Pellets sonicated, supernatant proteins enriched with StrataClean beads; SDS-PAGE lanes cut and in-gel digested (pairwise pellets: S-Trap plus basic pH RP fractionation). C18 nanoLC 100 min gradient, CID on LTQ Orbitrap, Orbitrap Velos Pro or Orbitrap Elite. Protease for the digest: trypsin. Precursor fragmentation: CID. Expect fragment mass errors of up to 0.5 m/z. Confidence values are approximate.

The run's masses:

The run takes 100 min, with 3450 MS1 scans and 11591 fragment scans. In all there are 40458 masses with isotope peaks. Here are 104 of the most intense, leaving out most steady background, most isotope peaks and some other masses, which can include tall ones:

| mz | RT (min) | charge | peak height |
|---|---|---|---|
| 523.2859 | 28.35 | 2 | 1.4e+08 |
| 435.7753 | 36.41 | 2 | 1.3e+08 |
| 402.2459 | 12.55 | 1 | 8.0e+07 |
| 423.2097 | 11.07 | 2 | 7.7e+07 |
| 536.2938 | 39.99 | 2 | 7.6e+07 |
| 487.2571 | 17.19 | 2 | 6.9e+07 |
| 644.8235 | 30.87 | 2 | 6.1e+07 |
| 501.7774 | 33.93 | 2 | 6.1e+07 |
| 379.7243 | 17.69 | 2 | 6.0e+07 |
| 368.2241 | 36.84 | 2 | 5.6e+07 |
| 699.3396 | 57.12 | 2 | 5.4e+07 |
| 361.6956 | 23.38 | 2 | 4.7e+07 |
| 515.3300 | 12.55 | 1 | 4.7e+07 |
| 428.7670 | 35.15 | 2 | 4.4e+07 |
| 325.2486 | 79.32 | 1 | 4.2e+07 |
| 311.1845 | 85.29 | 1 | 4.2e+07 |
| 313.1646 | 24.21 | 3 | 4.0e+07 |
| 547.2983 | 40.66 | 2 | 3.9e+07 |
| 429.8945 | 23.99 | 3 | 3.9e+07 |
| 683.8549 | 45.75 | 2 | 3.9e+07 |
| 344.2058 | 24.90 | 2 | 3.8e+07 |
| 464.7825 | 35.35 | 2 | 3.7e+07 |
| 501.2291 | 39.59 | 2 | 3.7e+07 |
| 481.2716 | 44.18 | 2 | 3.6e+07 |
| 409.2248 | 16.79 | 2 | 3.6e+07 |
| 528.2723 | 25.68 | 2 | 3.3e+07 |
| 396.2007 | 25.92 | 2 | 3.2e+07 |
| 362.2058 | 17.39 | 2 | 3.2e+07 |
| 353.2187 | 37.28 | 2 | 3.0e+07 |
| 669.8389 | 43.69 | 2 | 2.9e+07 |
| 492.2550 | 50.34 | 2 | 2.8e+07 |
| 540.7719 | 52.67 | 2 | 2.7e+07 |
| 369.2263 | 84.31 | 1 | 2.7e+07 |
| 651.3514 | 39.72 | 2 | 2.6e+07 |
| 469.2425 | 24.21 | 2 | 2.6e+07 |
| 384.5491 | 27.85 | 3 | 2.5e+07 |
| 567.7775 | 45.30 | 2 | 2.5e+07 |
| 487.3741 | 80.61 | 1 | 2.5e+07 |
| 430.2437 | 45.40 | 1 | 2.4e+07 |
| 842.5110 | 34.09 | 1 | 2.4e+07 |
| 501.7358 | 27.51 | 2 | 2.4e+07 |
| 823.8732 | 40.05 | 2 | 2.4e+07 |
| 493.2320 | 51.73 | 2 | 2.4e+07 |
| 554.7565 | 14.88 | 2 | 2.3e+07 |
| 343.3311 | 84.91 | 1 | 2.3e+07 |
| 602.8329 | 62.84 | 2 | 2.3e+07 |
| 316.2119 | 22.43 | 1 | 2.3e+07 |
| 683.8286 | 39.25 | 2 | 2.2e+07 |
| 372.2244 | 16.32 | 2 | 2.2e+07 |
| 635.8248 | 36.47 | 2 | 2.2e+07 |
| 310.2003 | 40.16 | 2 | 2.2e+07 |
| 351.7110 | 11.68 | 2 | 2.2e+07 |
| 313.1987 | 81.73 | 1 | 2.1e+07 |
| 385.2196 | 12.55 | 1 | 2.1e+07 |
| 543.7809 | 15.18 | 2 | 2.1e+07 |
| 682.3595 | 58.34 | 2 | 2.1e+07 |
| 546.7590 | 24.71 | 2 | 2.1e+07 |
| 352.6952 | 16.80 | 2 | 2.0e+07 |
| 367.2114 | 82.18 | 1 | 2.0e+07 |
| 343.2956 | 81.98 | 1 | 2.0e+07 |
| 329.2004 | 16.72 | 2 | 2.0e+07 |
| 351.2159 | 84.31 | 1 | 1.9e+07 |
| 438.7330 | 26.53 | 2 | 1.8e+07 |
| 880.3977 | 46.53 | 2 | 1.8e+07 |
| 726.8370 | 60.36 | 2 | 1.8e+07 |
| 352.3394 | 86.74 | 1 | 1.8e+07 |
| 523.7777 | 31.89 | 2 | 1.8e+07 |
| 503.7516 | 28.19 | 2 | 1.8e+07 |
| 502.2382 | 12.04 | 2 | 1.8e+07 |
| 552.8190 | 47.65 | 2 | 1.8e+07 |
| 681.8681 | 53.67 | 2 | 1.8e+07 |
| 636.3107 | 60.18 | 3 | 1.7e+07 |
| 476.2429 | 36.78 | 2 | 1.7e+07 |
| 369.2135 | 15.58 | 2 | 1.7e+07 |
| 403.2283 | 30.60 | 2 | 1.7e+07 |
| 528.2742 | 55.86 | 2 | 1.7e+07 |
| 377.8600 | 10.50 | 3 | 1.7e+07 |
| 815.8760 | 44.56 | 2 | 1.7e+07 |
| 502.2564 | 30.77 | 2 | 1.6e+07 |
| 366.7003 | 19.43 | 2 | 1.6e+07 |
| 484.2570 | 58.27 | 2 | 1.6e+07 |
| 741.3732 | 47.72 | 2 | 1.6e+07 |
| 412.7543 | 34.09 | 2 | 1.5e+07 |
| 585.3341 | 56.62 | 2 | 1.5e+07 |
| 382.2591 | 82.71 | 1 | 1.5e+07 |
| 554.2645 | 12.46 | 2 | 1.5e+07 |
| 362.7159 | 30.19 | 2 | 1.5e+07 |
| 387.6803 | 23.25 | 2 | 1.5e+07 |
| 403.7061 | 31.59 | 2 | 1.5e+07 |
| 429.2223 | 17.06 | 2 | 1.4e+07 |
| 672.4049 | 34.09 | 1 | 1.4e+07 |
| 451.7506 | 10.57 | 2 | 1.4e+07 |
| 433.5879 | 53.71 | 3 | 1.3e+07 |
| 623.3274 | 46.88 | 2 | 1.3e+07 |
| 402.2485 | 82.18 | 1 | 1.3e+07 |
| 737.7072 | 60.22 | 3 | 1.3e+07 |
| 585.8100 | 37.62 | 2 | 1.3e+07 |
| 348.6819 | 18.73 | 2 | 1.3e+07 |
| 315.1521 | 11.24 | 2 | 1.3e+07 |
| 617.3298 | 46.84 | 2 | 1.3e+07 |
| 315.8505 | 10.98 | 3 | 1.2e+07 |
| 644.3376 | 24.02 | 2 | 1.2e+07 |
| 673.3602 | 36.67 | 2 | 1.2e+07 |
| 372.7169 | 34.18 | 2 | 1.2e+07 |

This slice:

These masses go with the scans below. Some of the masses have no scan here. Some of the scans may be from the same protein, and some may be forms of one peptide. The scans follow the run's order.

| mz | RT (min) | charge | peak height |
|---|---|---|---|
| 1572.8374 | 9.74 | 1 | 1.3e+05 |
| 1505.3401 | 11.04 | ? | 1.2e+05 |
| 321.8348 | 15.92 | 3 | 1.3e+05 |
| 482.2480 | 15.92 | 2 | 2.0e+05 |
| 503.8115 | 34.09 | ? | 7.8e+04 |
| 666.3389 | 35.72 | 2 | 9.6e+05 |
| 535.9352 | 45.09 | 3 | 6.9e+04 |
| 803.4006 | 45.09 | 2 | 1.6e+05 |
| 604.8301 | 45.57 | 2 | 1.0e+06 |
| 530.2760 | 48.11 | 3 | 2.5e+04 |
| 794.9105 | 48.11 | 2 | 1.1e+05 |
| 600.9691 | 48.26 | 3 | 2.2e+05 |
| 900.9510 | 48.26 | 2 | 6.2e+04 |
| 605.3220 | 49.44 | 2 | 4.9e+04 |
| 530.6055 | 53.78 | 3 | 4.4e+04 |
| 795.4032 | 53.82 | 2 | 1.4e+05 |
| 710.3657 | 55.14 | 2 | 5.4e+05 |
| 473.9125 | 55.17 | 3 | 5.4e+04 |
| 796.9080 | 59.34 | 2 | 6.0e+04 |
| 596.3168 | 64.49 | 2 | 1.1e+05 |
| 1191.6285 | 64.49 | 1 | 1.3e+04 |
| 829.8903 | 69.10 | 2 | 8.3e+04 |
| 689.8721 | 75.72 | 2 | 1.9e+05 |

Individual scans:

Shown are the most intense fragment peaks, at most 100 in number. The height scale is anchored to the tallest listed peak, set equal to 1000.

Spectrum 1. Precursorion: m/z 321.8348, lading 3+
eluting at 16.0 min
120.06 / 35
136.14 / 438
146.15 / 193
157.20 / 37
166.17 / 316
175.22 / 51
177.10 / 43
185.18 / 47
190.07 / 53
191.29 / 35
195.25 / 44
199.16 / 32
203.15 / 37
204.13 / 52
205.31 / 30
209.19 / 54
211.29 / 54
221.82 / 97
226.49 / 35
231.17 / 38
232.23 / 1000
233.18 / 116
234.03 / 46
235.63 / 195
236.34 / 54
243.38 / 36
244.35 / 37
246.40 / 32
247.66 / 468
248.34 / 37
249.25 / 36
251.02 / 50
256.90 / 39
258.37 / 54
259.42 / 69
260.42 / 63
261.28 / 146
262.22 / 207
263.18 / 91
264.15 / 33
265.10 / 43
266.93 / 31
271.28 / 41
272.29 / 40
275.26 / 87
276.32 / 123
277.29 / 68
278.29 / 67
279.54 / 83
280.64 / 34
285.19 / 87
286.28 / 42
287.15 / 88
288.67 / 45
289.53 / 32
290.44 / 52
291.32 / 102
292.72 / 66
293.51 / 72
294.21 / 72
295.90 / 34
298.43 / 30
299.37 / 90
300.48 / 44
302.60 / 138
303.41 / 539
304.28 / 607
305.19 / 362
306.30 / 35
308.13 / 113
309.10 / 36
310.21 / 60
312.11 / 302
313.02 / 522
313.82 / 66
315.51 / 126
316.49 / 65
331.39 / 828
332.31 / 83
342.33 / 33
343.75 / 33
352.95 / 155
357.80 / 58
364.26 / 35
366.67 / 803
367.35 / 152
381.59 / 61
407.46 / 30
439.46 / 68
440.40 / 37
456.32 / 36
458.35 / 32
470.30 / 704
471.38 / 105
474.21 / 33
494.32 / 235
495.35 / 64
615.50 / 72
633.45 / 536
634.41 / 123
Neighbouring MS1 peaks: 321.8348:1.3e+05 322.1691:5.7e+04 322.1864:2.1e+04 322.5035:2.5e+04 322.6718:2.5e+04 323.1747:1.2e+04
Fragment annotation:
ion	m/z
imm Y	136.14
y3²⁺	166.17
y1	175.22
y2	232.23
b4²⁺	235.63
y4²⁺	247.66
y5²⁺	312.11
y3	331.39
b6²⁺	366.67
b4	470.30
b4+i	471.38
y4	494.32
y4+i	495.35
b5	633.45
b5+i	634.41
Best hit: KDPEYVGR
P(correct): 0.95
Other contenders: none
From: Aconitate hydratase (SAMN02745229_03088, A0A1M6B4F6, Butyrivibrio fibrisolvens)

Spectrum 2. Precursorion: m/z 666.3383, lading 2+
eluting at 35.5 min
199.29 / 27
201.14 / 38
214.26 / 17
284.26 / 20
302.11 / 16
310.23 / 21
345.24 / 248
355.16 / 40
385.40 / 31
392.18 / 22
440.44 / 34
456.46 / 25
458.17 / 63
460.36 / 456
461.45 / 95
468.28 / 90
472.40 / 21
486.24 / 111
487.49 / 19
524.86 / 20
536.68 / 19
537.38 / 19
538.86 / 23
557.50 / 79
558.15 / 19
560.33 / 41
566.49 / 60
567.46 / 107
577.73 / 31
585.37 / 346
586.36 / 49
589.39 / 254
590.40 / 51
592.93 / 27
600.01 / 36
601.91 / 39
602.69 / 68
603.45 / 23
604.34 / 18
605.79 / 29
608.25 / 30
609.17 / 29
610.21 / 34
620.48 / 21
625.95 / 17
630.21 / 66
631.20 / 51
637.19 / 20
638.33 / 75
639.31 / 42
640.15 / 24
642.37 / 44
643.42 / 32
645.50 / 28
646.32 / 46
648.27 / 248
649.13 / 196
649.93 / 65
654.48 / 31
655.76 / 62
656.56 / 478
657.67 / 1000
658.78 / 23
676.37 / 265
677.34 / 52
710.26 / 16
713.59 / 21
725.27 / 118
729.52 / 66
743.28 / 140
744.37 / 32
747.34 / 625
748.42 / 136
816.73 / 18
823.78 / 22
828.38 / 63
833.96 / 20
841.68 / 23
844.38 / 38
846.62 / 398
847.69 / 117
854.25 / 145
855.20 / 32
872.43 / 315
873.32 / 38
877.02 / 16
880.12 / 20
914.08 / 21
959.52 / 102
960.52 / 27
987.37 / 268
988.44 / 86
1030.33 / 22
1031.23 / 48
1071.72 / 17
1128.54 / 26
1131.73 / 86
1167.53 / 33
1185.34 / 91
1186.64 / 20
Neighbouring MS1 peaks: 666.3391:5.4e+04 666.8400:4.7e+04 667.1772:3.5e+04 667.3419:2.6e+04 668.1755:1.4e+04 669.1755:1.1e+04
Fragment annotation:
ion	m/z
b2	201.14
b3-H2O	284.26
b3	302.11
y3	345.24
b4-H2O	355.16
y4	460.36
y4+i	461.45
b5-H2O	468.28
b5	486.24
b6-H2O	567.46
b6	585.37
b6+i	586.36
y5	589.39
y5+i	590.40
b7-H2O	638.33
precursor-H2O²⁺	657.67
y6	676.37
y6+i	677.34
b8-H2O	725.27
b8	743.28
b8+i	744.37
y7	747.34
y7+i	748.42
y8-H2O	828.38
y8	846.62
y8+i	847.69
b9-H2O	854.25
b9-H2O+i	855.20
b9	872.43
b9+i	873.32
y9	959.52
y9+i	960.52
b10	987.37
b10+i	988.44
y11	1131.73
b12-H2O	1167.53
Best hit: AETALVASEDPTK
P(correct): 0.99
Other contenders: none
From: Aconitate hydratase (SAMN02745229_03088, A0A1M6B4F6, Butyrivibrio fibrisolvens)

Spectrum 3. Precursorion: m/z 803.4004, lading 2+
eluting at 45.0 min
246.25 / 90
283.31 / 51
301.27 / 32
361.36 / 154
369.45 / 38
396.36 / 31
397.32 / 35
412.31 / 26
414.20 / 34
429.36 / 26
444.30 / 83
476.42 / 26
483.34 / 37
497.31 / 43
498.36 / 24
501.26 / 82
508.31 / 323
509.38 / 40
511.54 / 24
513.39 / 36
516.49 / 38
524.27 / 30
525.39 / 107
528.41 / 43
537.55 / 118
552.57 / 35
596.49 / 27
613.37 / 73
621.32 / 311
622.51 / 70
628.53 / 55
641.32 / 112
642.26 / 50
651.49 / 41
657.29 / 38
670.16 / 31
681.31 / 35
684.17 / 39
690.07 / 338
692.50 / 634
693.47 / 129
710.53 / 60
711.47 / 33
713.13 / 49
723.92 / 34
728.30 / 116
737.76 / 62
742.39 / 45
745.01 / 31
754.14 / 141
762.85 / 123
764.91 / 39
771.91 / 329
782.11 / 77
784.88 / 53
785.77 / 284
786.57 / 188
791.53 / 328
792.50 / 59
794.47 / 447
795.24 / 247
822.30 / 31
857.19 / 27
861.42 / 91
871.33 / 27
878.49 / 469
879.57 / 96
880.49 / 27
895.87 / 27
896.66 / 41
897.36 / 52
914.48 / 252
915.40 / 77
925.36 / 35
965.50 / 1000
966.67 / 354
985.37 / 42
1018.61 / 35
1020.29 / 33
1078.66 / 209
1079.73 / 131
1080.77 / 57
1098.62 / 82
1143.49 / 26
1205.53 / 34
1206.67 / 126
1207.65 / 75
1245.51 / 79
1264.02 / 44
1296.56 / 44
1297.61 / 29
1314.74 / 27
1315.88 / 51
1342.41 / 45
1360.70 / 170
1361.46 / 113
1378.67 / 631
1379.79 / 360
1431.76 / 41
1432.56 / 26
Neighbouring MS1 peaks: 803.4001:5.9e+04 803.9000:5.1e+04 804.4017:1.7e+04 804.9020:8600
Fragment annotation:
ion	m/z
y2	246.25
y3	361.36
y4	508.31
y4+i	509.38
b5	528.41
a6	613.37
y5	621.32
y5+i	622.51
b6	641.32
b6+i	642.26
y13²⁺	690.07
y6	692.50
y6+i	693.47
b7	728.30
y14²⁺	754.14
y7	791.53
y7+i	792.50
precursor-H2O²⁺	794.47
y8-NH3	861.42
y8	878.49
y8+i	879.57
b9	914.48
b9+i	915.40
y9	965.50
y9+i	966.67
y10	1078.66
y10+i	1079.73
b11	1098.62
y11	1206.67
y11+i	1207.65
b13	1360.70
y13	1378.67
y13+i	1379.79
b14	1431.76
b14+i	1432.56
Best hit: VQN[Deamidated]GQISSVALM[Oxidation]DAR
P(correct): 0.90
Other contenders: VQNGQ[Deamidated]ISSVALM[Oxidation]DAR [0.10]
The site of the modification is ambiguous.
From: Aconitate hydratase (SAMN02745229_03088, A0A1M6B4F6, Butyrivibrio fibrisolvens)

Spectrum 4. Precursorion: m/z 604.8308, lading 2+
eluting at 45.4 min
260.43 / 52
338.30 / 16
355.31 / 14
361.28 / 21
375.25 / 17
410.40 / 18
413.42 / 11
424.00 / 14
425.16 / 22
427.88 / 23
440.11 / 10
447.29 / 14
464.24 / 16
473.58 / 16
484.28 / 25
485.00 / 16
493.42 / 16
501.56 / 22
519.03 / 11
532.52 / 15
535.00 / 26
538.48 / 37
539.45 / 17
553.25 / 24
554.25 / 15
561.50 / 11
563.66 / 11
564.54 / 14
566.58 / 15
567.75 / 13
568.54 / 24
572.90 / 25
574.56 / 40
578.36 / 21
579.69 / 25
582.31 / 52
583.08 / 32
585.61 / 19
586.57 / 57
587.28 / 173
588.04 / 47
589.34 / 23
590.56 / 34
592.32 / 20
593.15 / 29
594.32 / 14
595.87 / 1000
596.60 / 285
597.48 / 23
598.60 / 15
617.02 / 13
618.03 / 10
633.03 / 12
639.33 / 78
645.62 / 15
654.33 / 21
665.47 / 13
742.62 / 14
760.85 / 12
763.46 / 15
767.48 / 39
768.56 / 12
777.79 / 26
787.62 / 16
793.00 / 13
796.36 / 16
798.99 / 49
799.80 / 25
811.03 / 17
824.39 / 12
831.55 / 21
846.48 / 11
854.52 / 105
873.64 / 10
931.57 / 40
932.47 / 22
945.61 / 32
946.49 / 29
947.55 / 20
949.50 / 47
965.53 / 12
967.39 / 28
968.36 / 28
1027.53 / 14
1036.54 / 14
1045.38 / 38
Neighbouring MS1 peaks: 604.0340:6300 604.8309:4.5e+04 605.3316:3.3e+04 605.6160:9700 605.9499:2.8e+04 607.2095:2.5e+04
Fragment annotation:
ion	m/z
y2	260.43
y7²⁺	427.88
y4	538.48
y4+i	539.45
precursor-H2O²⁺	595.87
y5	639.33
b6-NH3	654.33
y6	767.48
y6+i	768.56
y7	854.52
b8-H2O	931.57
Best hit: QLLSQTYDIK
P(correct): 0.99
Other contenders: none
From: Aconitate hydratase (SAMN02745229_03088, A0A1M6B4F6, Butyrivibrio fibrisolvens)

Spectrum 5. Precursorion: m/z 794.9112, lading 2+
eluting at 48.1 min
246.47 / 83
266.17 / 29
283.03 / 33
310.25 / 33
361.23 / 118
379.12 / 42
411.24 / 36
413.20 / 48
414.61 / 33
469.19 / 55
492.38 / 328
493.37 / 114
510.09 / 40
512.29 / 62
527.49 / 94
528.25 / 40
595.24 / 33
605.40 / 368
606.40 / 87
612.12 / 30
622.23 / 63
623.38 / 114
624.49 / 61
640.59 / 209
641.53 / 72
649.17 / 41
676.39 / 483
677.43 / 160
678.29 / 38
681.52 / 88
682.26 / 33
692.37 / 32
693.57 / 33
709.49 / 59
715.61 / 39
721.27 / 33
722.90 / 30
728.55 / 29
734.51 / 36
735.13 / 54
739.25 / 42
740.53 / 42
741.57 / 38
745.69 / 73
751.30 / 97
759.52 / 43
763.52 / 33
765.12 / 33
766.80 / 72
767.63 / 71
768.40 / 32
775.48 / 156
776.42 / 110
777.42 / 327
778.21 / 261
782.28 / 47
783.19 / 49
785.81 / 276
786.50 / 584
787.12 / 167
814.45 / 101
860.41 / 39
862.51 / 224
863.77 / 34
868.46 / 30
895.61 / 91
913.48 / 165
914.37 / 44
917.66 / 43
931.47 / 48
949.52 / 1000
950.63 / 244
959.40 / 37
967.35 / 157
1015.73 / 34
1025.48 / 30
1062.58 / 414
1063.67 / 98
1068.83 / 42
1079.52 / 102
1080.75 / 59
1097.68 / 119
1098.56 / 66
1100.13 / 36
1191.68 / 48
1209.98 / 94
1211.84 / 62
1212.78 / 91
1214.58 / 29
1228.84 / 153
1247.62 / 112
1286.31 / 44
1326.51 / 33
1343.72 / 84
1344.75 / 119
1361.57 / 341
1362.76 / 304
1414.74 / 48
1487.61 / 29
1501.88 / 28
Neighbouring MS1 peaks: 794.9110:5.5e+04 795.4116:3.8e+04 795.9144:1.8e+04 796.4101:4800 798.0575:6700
Against scan 3, the neutral mass is about 16.98 Da lighter. Shared peaks include scan 3's y3. Moved by the same mass, divided by the ion's charge: that scan's b13 to 1343.72, b14 to 1414.74, y13 to 1361.57, y13²⁺ to 681.52.
Fragment annotation:
ion	m/z
y3	361.23
y4	492.38
y4+i	493.37
b5	527.49
y5	605.40
y5+i	606.40
b6-NH3	623.38
b6	640.59
b6+i	641.53
y6	676.39
y6+i	677.43
y13²⁺	681.52
b7-H2O	709.49
y7	775.48
precursor-H2O²⁺	785.81
b8	814.45
y8	862.51
b9-H2O	895.61
b9	913.48
b9+i	914.37
y9-H2O	931.47
y9	949.52
y9+i	950.63
y10	1062.58
y10+i	1063.67
b11	1097.68
b11+i	1098.56
b12	1228.84
y12	1247.62
b13	1343.72
y13-NH3	1344.75
y13	1361.57
y13+i	1362.76
b14	1414.74
Best hit: VQNGQISSVALMDAR
P(correct): 0.99
Other contenders: none
From: Aconitate hydratase (SAMN02745229_03088, A0A1M6B4F6, Butyrivibrio fibrisolvens)

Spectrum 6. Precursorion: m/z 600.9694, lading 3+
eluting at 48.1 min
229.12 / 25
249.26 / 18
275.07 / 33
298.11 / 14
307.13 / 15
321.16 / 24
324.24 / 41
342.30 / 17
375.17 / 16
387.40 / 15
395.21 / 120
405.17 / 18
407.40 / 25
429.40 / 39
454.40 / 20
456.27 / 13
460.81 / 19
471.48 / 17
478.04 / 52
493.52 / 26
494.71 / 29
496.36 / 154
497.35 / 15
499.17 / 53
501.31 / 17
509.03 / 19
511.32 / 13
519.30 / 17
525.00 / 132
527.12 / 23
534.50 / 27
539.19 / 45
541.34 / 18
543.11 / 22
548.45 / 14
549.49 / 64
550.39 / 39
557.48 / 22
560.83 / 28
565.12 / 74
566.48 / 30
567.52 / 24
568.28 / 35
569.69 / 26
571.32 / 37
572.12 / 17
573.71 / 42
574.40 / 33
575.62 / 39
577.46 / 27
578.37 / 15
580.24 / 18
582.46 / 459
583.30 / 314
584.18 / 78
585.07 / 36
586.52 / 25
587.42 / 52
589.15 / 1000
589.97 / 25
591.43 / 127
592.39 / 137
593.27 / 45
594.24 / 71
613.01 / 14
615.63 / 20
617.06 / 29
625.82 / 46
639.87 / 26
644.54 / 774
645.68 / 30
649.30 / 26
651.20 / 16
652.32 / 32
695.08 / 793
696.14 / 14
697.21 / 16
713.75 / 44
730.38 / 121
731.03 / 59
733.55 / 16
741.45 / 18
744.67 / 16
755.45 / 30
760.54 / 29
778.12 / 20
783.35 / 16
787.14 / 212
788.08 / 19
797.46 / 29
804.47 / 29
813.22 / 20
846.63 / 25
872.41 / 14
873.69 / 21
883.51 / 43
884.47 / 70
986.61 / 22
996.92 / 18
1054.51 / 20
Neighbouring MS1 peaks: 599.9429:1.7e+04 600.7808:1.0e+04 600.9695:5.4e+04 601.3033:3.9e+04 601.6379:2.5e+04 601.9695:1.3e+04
Fragment annotation:
ion	m/z
b2	229.12
b4-H2O or y3-H2O	395.21
b5-H2O	496.36
b5-H2O+i	497.35
y16³⁺	525.00
b6	571.32
y11²⁺	587.42
y13²⁺	644.54
b15²⁺ or y14²⁺	695.08
y15²⁺	730.38
y16²⁺	787.14
Best hit: EVLATGGGMILGSDSHTR
P(correct): 0.99
Other contenders: none
From: Aconitate hydratase (SAMN02745229_03088, A0A1M6B4F6, Butyrivibrio fibrisolvens)

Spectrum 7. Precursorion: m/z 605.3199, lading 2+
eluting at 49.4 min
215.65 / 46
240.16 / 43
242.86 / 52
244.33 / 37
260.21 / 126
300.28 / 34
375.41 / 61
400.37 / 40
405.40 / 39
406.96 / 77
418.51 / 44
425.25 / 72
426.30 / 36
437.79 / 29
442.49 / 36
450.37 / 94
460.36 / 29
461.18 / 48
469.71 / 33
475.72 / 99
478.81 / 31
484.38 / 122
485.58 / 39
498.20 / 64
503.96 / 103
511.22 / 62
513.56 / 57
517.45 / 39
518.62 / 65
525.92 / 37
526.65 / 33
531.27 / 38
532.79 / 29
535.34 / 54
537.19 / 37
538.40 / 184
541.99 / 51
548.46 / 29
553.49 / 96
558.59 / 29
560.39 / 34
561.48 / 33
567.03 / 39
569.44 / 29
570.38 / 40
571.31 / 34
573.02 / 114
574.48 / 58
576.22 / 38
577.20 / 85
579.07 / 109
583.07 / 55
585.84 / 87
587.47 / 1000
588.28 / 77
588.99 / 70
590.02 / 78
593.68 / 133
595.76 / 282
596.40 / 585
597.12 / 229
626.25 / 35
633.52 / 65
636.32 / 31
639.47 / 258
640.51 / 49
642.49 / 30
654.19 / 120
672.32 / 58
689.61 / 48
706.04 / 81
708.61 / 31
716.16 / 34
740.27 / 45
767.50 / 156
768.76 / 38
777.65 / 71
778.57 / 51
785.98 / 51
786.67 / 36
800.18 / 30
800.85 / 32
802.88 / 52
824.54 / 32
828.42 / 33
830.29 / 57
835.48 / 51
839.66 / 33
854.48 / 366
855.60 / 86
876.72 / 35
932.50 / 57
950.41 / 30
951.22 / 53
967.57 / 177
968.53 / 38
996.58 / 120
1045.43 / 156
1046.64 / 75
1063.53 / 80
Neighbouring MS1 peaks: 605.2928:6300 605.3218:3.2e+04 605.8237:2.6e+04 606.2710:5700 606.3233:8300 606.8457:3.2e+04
Compared with scan 4, this peptide measures about 0.98 Da heavier. The peaks in common include that scan's y2, y4, y5, y6 and y7.
Fragment annotation:
ion	m/z
y2	260.21
b4-H2O	425.25
y8²⁺	484.38
y4	538.40
precursor-H2O²⁺	596.40
y5	639.47
y5+i	640.51
y6	767.50
b7	835.48
y7	854.48
y7+i	855.60
b8-H2O	932.50
y8	967.57
y8+i	968.53
b9	1063.53
Best hit: Q[Deamidated]LLSQTYDIK
P(correct): 0.98
Other contenders: none
From: Aconitate hydratase (SAMN02745229_03088, A0A1M6B4F6, Butyrivibrio fibrisolvens)

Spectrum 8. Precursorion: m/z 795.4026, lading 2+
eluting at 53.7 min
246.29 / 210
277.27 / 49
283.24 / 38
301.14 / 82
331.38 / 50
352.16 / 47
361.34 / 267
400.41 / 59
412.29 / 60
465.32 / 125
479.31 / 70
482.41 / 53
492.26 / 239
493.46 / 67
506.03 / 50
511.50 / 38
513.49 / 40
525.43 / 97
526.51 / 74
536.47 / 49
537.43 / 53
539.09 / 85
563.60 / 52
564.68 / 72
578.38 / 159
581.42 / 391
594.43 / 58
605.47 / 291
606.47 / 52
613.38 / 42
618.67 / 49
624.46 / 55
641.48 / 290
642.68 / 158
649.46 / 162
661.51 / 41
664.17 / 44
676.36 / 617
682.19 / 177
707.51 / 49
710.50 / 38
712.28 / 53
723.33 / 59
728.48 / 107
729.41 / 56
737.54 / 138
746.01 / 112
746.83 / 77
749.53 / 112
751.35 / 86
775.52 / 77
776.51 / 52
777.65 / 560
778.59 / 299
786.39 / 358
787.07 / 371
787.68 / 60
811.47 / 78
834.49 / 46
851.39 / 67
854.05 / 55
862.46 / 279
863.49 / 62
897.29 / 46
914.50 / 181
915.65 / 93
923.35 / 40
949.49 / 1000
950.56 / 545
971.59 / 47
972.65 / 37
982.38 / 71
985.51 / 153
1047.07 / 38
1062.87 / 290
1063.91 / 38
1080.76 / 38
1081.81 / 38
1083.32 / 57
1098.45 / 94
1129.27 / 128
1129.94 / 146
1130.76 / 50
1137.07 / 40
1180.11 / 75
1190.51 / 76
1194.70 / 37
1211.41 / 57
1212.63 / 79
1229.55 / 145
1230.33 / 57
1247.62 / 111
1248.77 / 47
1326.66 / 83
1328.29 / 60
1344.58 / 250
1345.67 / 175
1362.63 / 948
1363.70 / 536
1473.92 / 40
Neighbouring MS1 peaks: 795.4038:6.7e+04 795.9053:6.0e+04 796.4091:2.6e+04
Against scan 5, this peptide measures about 0.98 Da heavier. Recurring here: scan 5's y3, y4, y5, y6, y7, y8, y9 and y12.
Fragment annotation:
ion	m/z
y2	246.29
y3	361.34
b4	400.41
y4	492.26
y4+i	493.46
y5	605.47
y5+i	606.47
a6	613.38
b6	641.48
y6	676.36
y13²⁺	682.19
b7-H2O	710.50
b7	728.48
b7+i	729.41
y14²⁺	746.01
y7	775.52
precursor-H2O²⁺	786.39
y8	862.46
y8+i	863.49
b9	914.50
b9+i	915.65
y9	949.49
y9+i	950.56
b10	985.51
b11	1098.45
y11	1190.51
b12-NH3	1212.63
b12	1229.55
y12	1247.62
y12+i	1248.77
b13-H2O	1326.66
b13	1344.58
b13+i	1345.67
y13	1362.63
y13+i	1363.70
Best hit: VQN[Deamidated]GQISSVALMDAR
P(correct): 0.95
Other contenders: none
From: Aconitate hydratase (SAMN02745229_03088, A0A1M6B4F6, Butyrivibrio fibrisolvens)

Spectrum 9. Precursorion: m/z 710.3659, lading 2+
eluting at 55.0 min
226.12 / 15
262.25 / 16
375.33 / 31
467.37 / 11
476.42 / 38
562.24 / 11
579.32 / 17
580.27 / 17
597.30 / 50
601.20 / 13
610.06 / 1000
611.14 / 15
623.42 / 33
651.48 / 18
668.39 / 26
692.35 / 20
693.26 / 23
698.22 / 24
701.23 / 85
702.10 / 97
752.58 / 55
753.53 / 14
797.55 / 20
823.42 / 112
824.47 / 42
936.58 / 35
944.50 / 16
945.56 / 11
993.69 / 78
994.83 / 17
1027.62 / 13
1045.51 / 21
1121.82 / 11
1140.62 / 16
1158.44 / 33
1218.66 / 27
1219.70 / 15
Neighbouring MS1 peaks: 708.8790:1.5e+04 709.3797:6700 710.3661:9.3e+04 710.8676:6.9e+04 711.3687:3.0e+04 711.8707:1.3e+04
Fragment annotation:
ion	m/z
y2	262.25
y3	375.33
y4	476.42
b6	597.30
y11²⁺	610.06
y5	623.42
b7	668.39
precursor-H2O²⁺	701.23
y6	752.58
y6+i	753.53
y7	823.42
y7+i	824.47
y8	936.58
b9	944.50
b9+i	945.56
y9	993.69
y9+i	994.83
b10	1045.51
b11	1158.44
y11	1218.66
y11+i	1219.70
Best hit: SNPQGLAEFTLSR
P(correct): 0.99
Other contenders: none
From: Aconitate hydratase (SAMN02745229_03088, A0A1M6B4F6, Butyrivibrio fibrisolvens)

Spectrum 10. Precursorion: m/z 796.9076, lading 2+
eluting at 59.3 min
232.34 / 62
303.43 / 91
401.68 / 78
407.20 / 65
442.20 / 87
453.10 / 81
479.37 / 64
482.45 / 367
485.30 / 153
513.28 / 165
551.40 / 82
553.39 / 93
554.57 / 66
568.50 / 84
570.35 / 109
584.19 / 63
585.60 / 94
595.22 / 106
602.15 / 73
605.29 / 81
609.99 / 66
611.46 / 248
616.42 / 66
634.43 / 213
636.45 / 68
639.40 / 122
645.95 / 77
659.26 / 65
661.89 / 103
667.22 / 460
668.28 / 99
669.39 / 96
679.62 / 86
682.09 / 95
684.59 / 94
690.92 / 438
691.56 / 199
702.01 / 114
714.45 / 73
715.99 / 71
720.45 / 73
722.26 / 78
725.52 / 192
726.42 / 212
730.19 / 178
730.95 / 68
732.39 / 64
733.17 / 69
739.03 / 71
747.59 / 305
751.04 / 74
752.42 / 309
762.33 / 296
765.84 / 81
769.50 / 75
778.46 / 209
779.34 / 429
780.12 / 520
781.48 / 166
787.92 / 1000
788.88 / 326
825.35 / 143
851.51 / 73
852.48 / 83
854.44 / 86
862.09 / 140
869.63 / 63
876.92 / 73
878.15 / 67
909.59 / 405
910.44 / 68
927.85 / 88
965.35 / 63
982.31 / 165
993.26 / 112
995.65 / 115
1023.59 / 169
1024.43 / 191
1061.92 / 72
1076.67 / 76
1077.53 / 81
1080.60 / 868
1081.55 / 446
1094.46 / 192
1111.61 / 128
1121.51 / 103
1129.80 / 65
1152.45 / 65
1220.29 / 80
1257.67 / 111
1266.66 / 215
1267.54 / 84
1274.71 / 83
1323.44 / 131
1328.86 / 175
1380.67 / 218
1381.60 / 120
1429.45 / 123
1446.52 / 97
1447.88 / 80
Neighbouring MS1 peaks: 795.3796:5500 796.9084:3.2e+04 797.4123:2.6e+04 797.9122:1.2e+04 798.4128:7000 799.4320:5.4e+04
Fragment annotation:
ion	m/z
y4	482.45
a5	485.30
b5	513.28
b6	570.35
y5	611.46
b7	684.59
y13²⁺	690.92
y6	725.52
y14²⁺	747.59
a8	769.50
y7-H2O	778.46
precursor-H2O²⁺	787.92
b9-NH3	851.51
y8	909.59
y8+i	910.44
y9	1023.59
y10	1080.60
y10+i	1081.55
b11	1111.61
b12-NH3	1257.67
y11	1266.66
y11+i	1267.54
b12	1274.71
b13-NH3	1328.86
y13	1380.67
y13+i	1381.60
Best hit: VLGGWGNIANEYATK
P(correct): 0.99
Other contenders: none
From: Aconitate hydratase (SAMN02745229_03088, A0A1M6B4F6, Butyrivibrio fibrisolvens)

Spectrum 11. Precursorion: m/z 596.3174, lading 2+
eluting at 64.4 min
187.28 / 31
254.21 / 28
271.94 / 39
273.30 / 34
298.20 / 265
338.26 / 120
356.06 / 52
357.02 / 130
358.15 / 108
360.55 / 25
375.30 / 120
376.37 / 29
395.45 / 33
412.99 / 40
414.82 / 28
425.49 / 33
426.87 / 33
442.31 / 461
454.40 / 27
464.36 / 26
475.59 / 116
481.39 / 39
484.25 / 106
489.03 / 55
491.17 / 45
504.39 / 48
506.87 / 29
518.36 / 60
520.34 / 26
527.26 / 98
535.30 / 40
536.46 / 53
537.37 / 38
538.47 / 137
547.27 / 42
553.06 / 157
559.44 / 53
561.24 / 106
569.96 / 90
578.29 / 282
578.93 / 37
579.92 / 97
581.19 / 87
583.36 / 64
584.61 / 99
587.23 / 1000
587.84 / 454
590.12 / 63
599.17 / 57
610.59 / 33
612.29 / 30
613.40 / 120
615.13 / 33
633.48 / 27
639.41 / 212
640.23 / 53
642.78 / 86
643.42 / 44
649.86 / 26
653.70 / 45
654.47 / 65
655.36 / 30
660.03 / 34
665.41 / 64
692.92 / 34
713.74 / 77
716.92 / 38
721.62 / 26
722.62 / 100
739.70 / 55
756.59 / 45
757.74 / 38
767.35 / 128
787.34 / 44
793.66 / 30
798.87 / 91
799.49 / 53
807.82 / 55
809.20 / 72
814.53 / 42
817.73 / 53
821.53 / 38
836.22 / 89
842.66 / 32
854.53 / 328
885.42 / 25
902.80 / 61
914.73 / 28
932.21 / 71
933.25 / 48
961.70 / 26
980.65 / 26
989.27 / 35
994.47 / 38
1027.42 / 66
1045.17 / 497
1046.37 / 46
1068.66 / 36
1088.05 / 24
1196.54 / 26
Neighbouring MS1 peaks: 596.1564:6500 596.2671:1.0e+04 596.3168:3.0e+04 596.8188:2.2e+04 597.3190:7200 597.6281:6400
Relative to scan 4, this peptide measures about 17.03 Da lighter. The peaks in common include scan 4's y4, y5, y6 and y7.
Fragment annotation:
ion	m/z
b3	338.26
y3	375.30
y3+i	376.37
y8-H2O²⁺	475.59
y8²⁺	484.25
y4-H2O	520.34
b5-H2O	535.30
y4	538.47
precursor-H2O²⁺	587.23
y5	639.41
y5+i	640.23
b6	654.47
b6+i	655.36
y6	767.35
b7-H2O	799.49
y7	854.53
Best hit: [Gln->pyro-Glu]-QLLSQTYDIK
P(correct): 0.99
Other contenders: none
From: Aconitate hydratase (SAMN02745229_03088, A0A1M6B4F6, Butyrivibrio fibrisolvens)

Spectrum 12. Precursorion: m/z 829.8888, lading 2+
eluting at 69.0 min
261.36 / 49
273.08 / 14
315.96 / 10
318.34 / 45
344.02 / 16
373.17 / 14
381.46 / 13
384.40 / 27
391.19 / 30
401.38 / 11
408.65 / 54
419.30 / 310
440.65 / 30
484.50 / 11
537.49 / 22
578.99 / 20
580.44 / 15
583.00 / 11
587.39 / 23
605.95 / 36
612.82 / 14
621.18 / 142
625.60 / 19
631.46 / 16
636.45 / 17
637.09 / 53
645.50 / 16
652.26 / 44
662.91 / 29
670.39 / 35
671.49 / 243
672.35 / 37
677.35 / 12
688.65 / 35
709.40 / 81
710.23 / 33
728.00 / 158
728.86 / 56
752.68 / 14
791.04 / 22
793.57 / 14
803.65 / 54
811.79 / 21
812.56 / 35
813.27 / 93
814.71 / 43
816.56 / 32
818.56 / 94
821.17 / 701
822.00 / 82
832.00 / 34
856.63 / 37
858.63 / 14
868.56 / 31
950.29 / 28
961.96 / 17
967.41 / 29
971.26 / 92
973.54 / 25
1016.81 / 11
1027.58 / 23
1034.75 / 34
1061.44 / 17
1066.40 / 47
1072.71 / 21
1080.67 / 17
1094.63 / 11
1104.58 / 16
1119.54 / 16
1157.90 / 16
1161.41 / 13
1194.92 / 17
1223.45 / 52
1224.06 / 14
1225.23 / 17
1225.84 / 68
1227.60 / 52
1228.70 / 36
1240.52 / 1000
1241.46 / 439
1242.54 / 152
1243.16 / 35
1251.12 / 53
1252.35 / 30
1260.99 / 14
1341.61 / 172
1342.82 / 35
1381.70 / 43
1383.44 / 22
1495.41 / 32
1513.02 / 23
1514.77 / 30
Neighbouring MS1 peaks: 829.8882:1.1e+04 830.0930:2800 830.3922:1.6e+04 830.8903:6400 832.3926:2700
Fragment annotation:
ion	m/z
y2	261.36
b3	318.34
b4	419.30
b6	587.39
y11²⁺	621.18
b7-H2O	670.39
y12²⁺	671.49
y6	709.40
y6+i	710.23
y13²⁺	728.00
b8	803.65
precursor-H2O²⁺	821.17
y7	856.63
y8	971.26
y9	1072.71
y11	1240.52
y11+i	1241.46
y12	1341.61
Best hit: GFLTPATDFDGEFNK
P(correct): 0.99
Other contenders: none
From: Aconitate hydratase (SAMN02745229_03088, A0A1M6B4F6, Butyrivibrio fibrisolvens)

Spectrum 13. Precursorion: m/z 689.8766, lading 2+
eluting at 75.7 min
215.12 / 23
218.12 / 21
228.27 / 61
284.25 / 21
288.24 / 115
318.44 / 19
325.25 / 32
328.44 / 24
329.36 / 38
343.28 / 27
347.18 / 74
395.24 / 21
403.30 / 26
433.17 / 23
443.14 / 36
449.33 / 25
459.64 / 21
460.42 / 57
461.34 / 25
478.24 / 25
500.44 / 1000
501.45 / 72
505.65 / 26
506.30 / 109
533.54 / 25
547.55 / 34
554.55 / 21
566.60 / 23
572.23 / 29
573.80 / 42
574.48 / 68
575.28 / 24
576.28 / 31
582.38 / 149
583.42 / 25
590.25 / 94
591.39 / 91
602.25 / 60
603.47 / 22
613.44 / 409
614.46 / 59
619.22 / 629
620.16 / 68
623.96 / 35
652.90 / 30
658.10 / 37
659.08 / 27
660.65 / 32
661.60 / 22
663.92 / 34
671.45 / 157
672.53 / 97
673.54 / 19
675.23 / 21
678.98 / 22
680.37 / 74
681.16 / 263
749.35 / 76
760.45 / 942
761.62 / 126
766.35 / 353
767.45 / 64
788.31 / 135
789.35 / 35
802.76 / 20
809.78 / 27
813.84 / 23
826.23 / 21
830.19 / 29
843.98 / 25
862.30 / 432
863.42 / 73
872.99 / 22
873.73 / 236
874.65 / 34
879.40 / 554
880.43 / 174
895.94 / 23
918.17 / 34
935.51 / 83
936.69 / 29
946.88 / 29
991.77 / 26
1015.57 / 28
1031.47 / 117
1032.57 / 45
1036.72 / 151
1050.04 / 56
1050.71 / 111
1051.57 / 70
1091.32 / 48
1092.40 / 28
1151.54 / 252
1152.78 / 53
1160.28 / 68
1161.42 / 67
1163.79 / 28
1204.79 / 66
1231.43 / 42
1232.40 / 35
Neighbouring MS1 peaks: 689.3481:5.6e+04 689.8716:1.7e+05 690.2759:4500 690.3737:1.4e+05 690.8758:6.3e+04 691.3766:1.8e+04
Fragment annotation:
ion	m/z
b2	228.27
y2	288.24
b3-H2O	325.25
b3	343.28
y3	403.30
a4	478.24
y4	500.44
y4+i	501.45
b4	506.30
b5-NH3	602.25
y5	613.44
y5+i	614.46
b5	619.22
b5+i	620.16
precursor-H2O²⁺	681.16
b6-NH3	749.35
y6	760.45
y6+i	761.62
b6	766.35
b6+i	767.45
y7	873.73
y7+i	874.65
b7	879.40
b7+i	880.43
y8	1036.72
y9	1151.54
b10	1204.79
Best hit: NLDYIFLPDIR
P(correct): 0.90
Other contenders: none
From: Aconitate hydratase (SAMN02745229_03088, A0A1M6B4F6, Butyrivibrio fibrisolvens)

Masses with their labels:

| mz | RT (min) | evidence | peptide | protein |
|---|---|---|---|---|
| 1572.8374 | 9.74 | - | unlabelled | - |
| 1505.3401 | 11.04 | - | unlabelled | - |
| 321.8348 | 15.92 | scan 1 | KDPEYVGR | Aconitate hydratase (A0A1M6B4F6) |
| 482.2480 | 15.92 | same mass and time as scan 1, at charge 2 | KDPEYVGR | Aconitate hydratase (A0A1M6B4F6) |
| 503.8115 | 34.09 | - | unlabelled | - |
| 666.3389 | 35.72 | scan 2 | AETALVASEDPTK | Aconitate hydratase (A0A1M6B4F6) |
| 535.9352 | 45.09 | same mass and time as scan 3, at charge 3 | VQN[Deamidated]GQISSVALM[Oxidation]DAR (site uncertain) | Aconitate hydratase (A0A1M6B4F6) |
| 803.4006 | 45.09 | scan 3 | VQN[Deamidated]GQISSVALM[Oxidation]DAR (site uncertain) | Aconitate hydratase (A0A1M6B4F6) |
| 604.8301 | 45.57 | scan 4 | QLLSQTYDIK | Aconitate hydratase (A0A1M6B4F6) |
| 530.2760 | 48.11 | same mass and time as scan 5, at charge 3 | VQNGQISSVALMDAR | Aconitate hydratase (A0A1M6B4F6) |
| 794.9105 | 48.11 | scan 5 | VQNGQISSVALMDAR | Aconitate hydratase (A0A1M6B4F6) |
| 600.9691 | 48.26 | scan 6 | EVLATGGGMILGSDSHTR | Aconitate hydratase (A0A1M6B4F6) |
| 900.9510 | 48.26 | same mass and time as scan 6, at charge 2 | EVLATGGGMILGSDSHTR | Aconitate hydratase (A0A1M6B4F6) |
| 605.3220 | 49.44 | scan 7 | Q[Deamidated]LLSQTYDIK | Aconitate hydratase (A0A1M6B4F6) |
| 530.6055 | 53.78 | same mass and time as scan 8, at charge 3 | VQN[Deamidated]GQISSVALMDAR | Aconitate hydratase (A0A1M6B4F6) |
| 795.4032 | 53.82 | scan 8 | VQN[Deamidated]GQISSVALMDAR | Aconitate hydratase (A0A1M6B4F6) |
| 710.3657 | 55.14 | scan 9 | SNPQGLAEFTLSR | Aconitate hydratase (A0A1M6B4F6) |
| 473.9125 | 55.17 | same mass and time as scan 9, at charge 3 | SNPQGLAEFTLSR | Aconitate hydratase (A0A1M6B4F6) |
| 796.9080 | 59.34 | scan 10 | VLGGWGNIANEYATK | Aconitate hydratase (A0A1M6B4F6) |
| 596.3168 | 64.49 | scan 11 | [Gln->pyro-Glu]-QLLSQTYDIK | Aconitate hydratase (A0A1M6B4F6) |
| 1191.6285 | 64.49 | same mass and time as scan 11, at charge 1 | [Gln->pyro-Glu]-QLLSQTYDIK | Aconitate hydratase (A0A1M6B4F6) |
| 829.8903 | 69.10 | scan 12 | GFLTPATDFDGEFNK | Aconitate hydratase (A0A1M6B4F6) |
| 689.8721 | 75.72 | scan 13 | NLDYIFLPDIR | Aconitate hydratase (A0A1M6B4F6) |

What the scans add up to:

- Scans 1, 2, 3, 4, 5, 6, 7, 8, 9, 10, 11, 12 and 13: 9 peptides of Aconitate hydratase (SAMN02745229_03088, A0A1M6B4F6, Butyrivibrio fibrisolvens). These scans cover residues 145-162, 181-190, 462-476, 486-500, 575-595, 602-614, 666-680 and 705-715 of its 764 residues.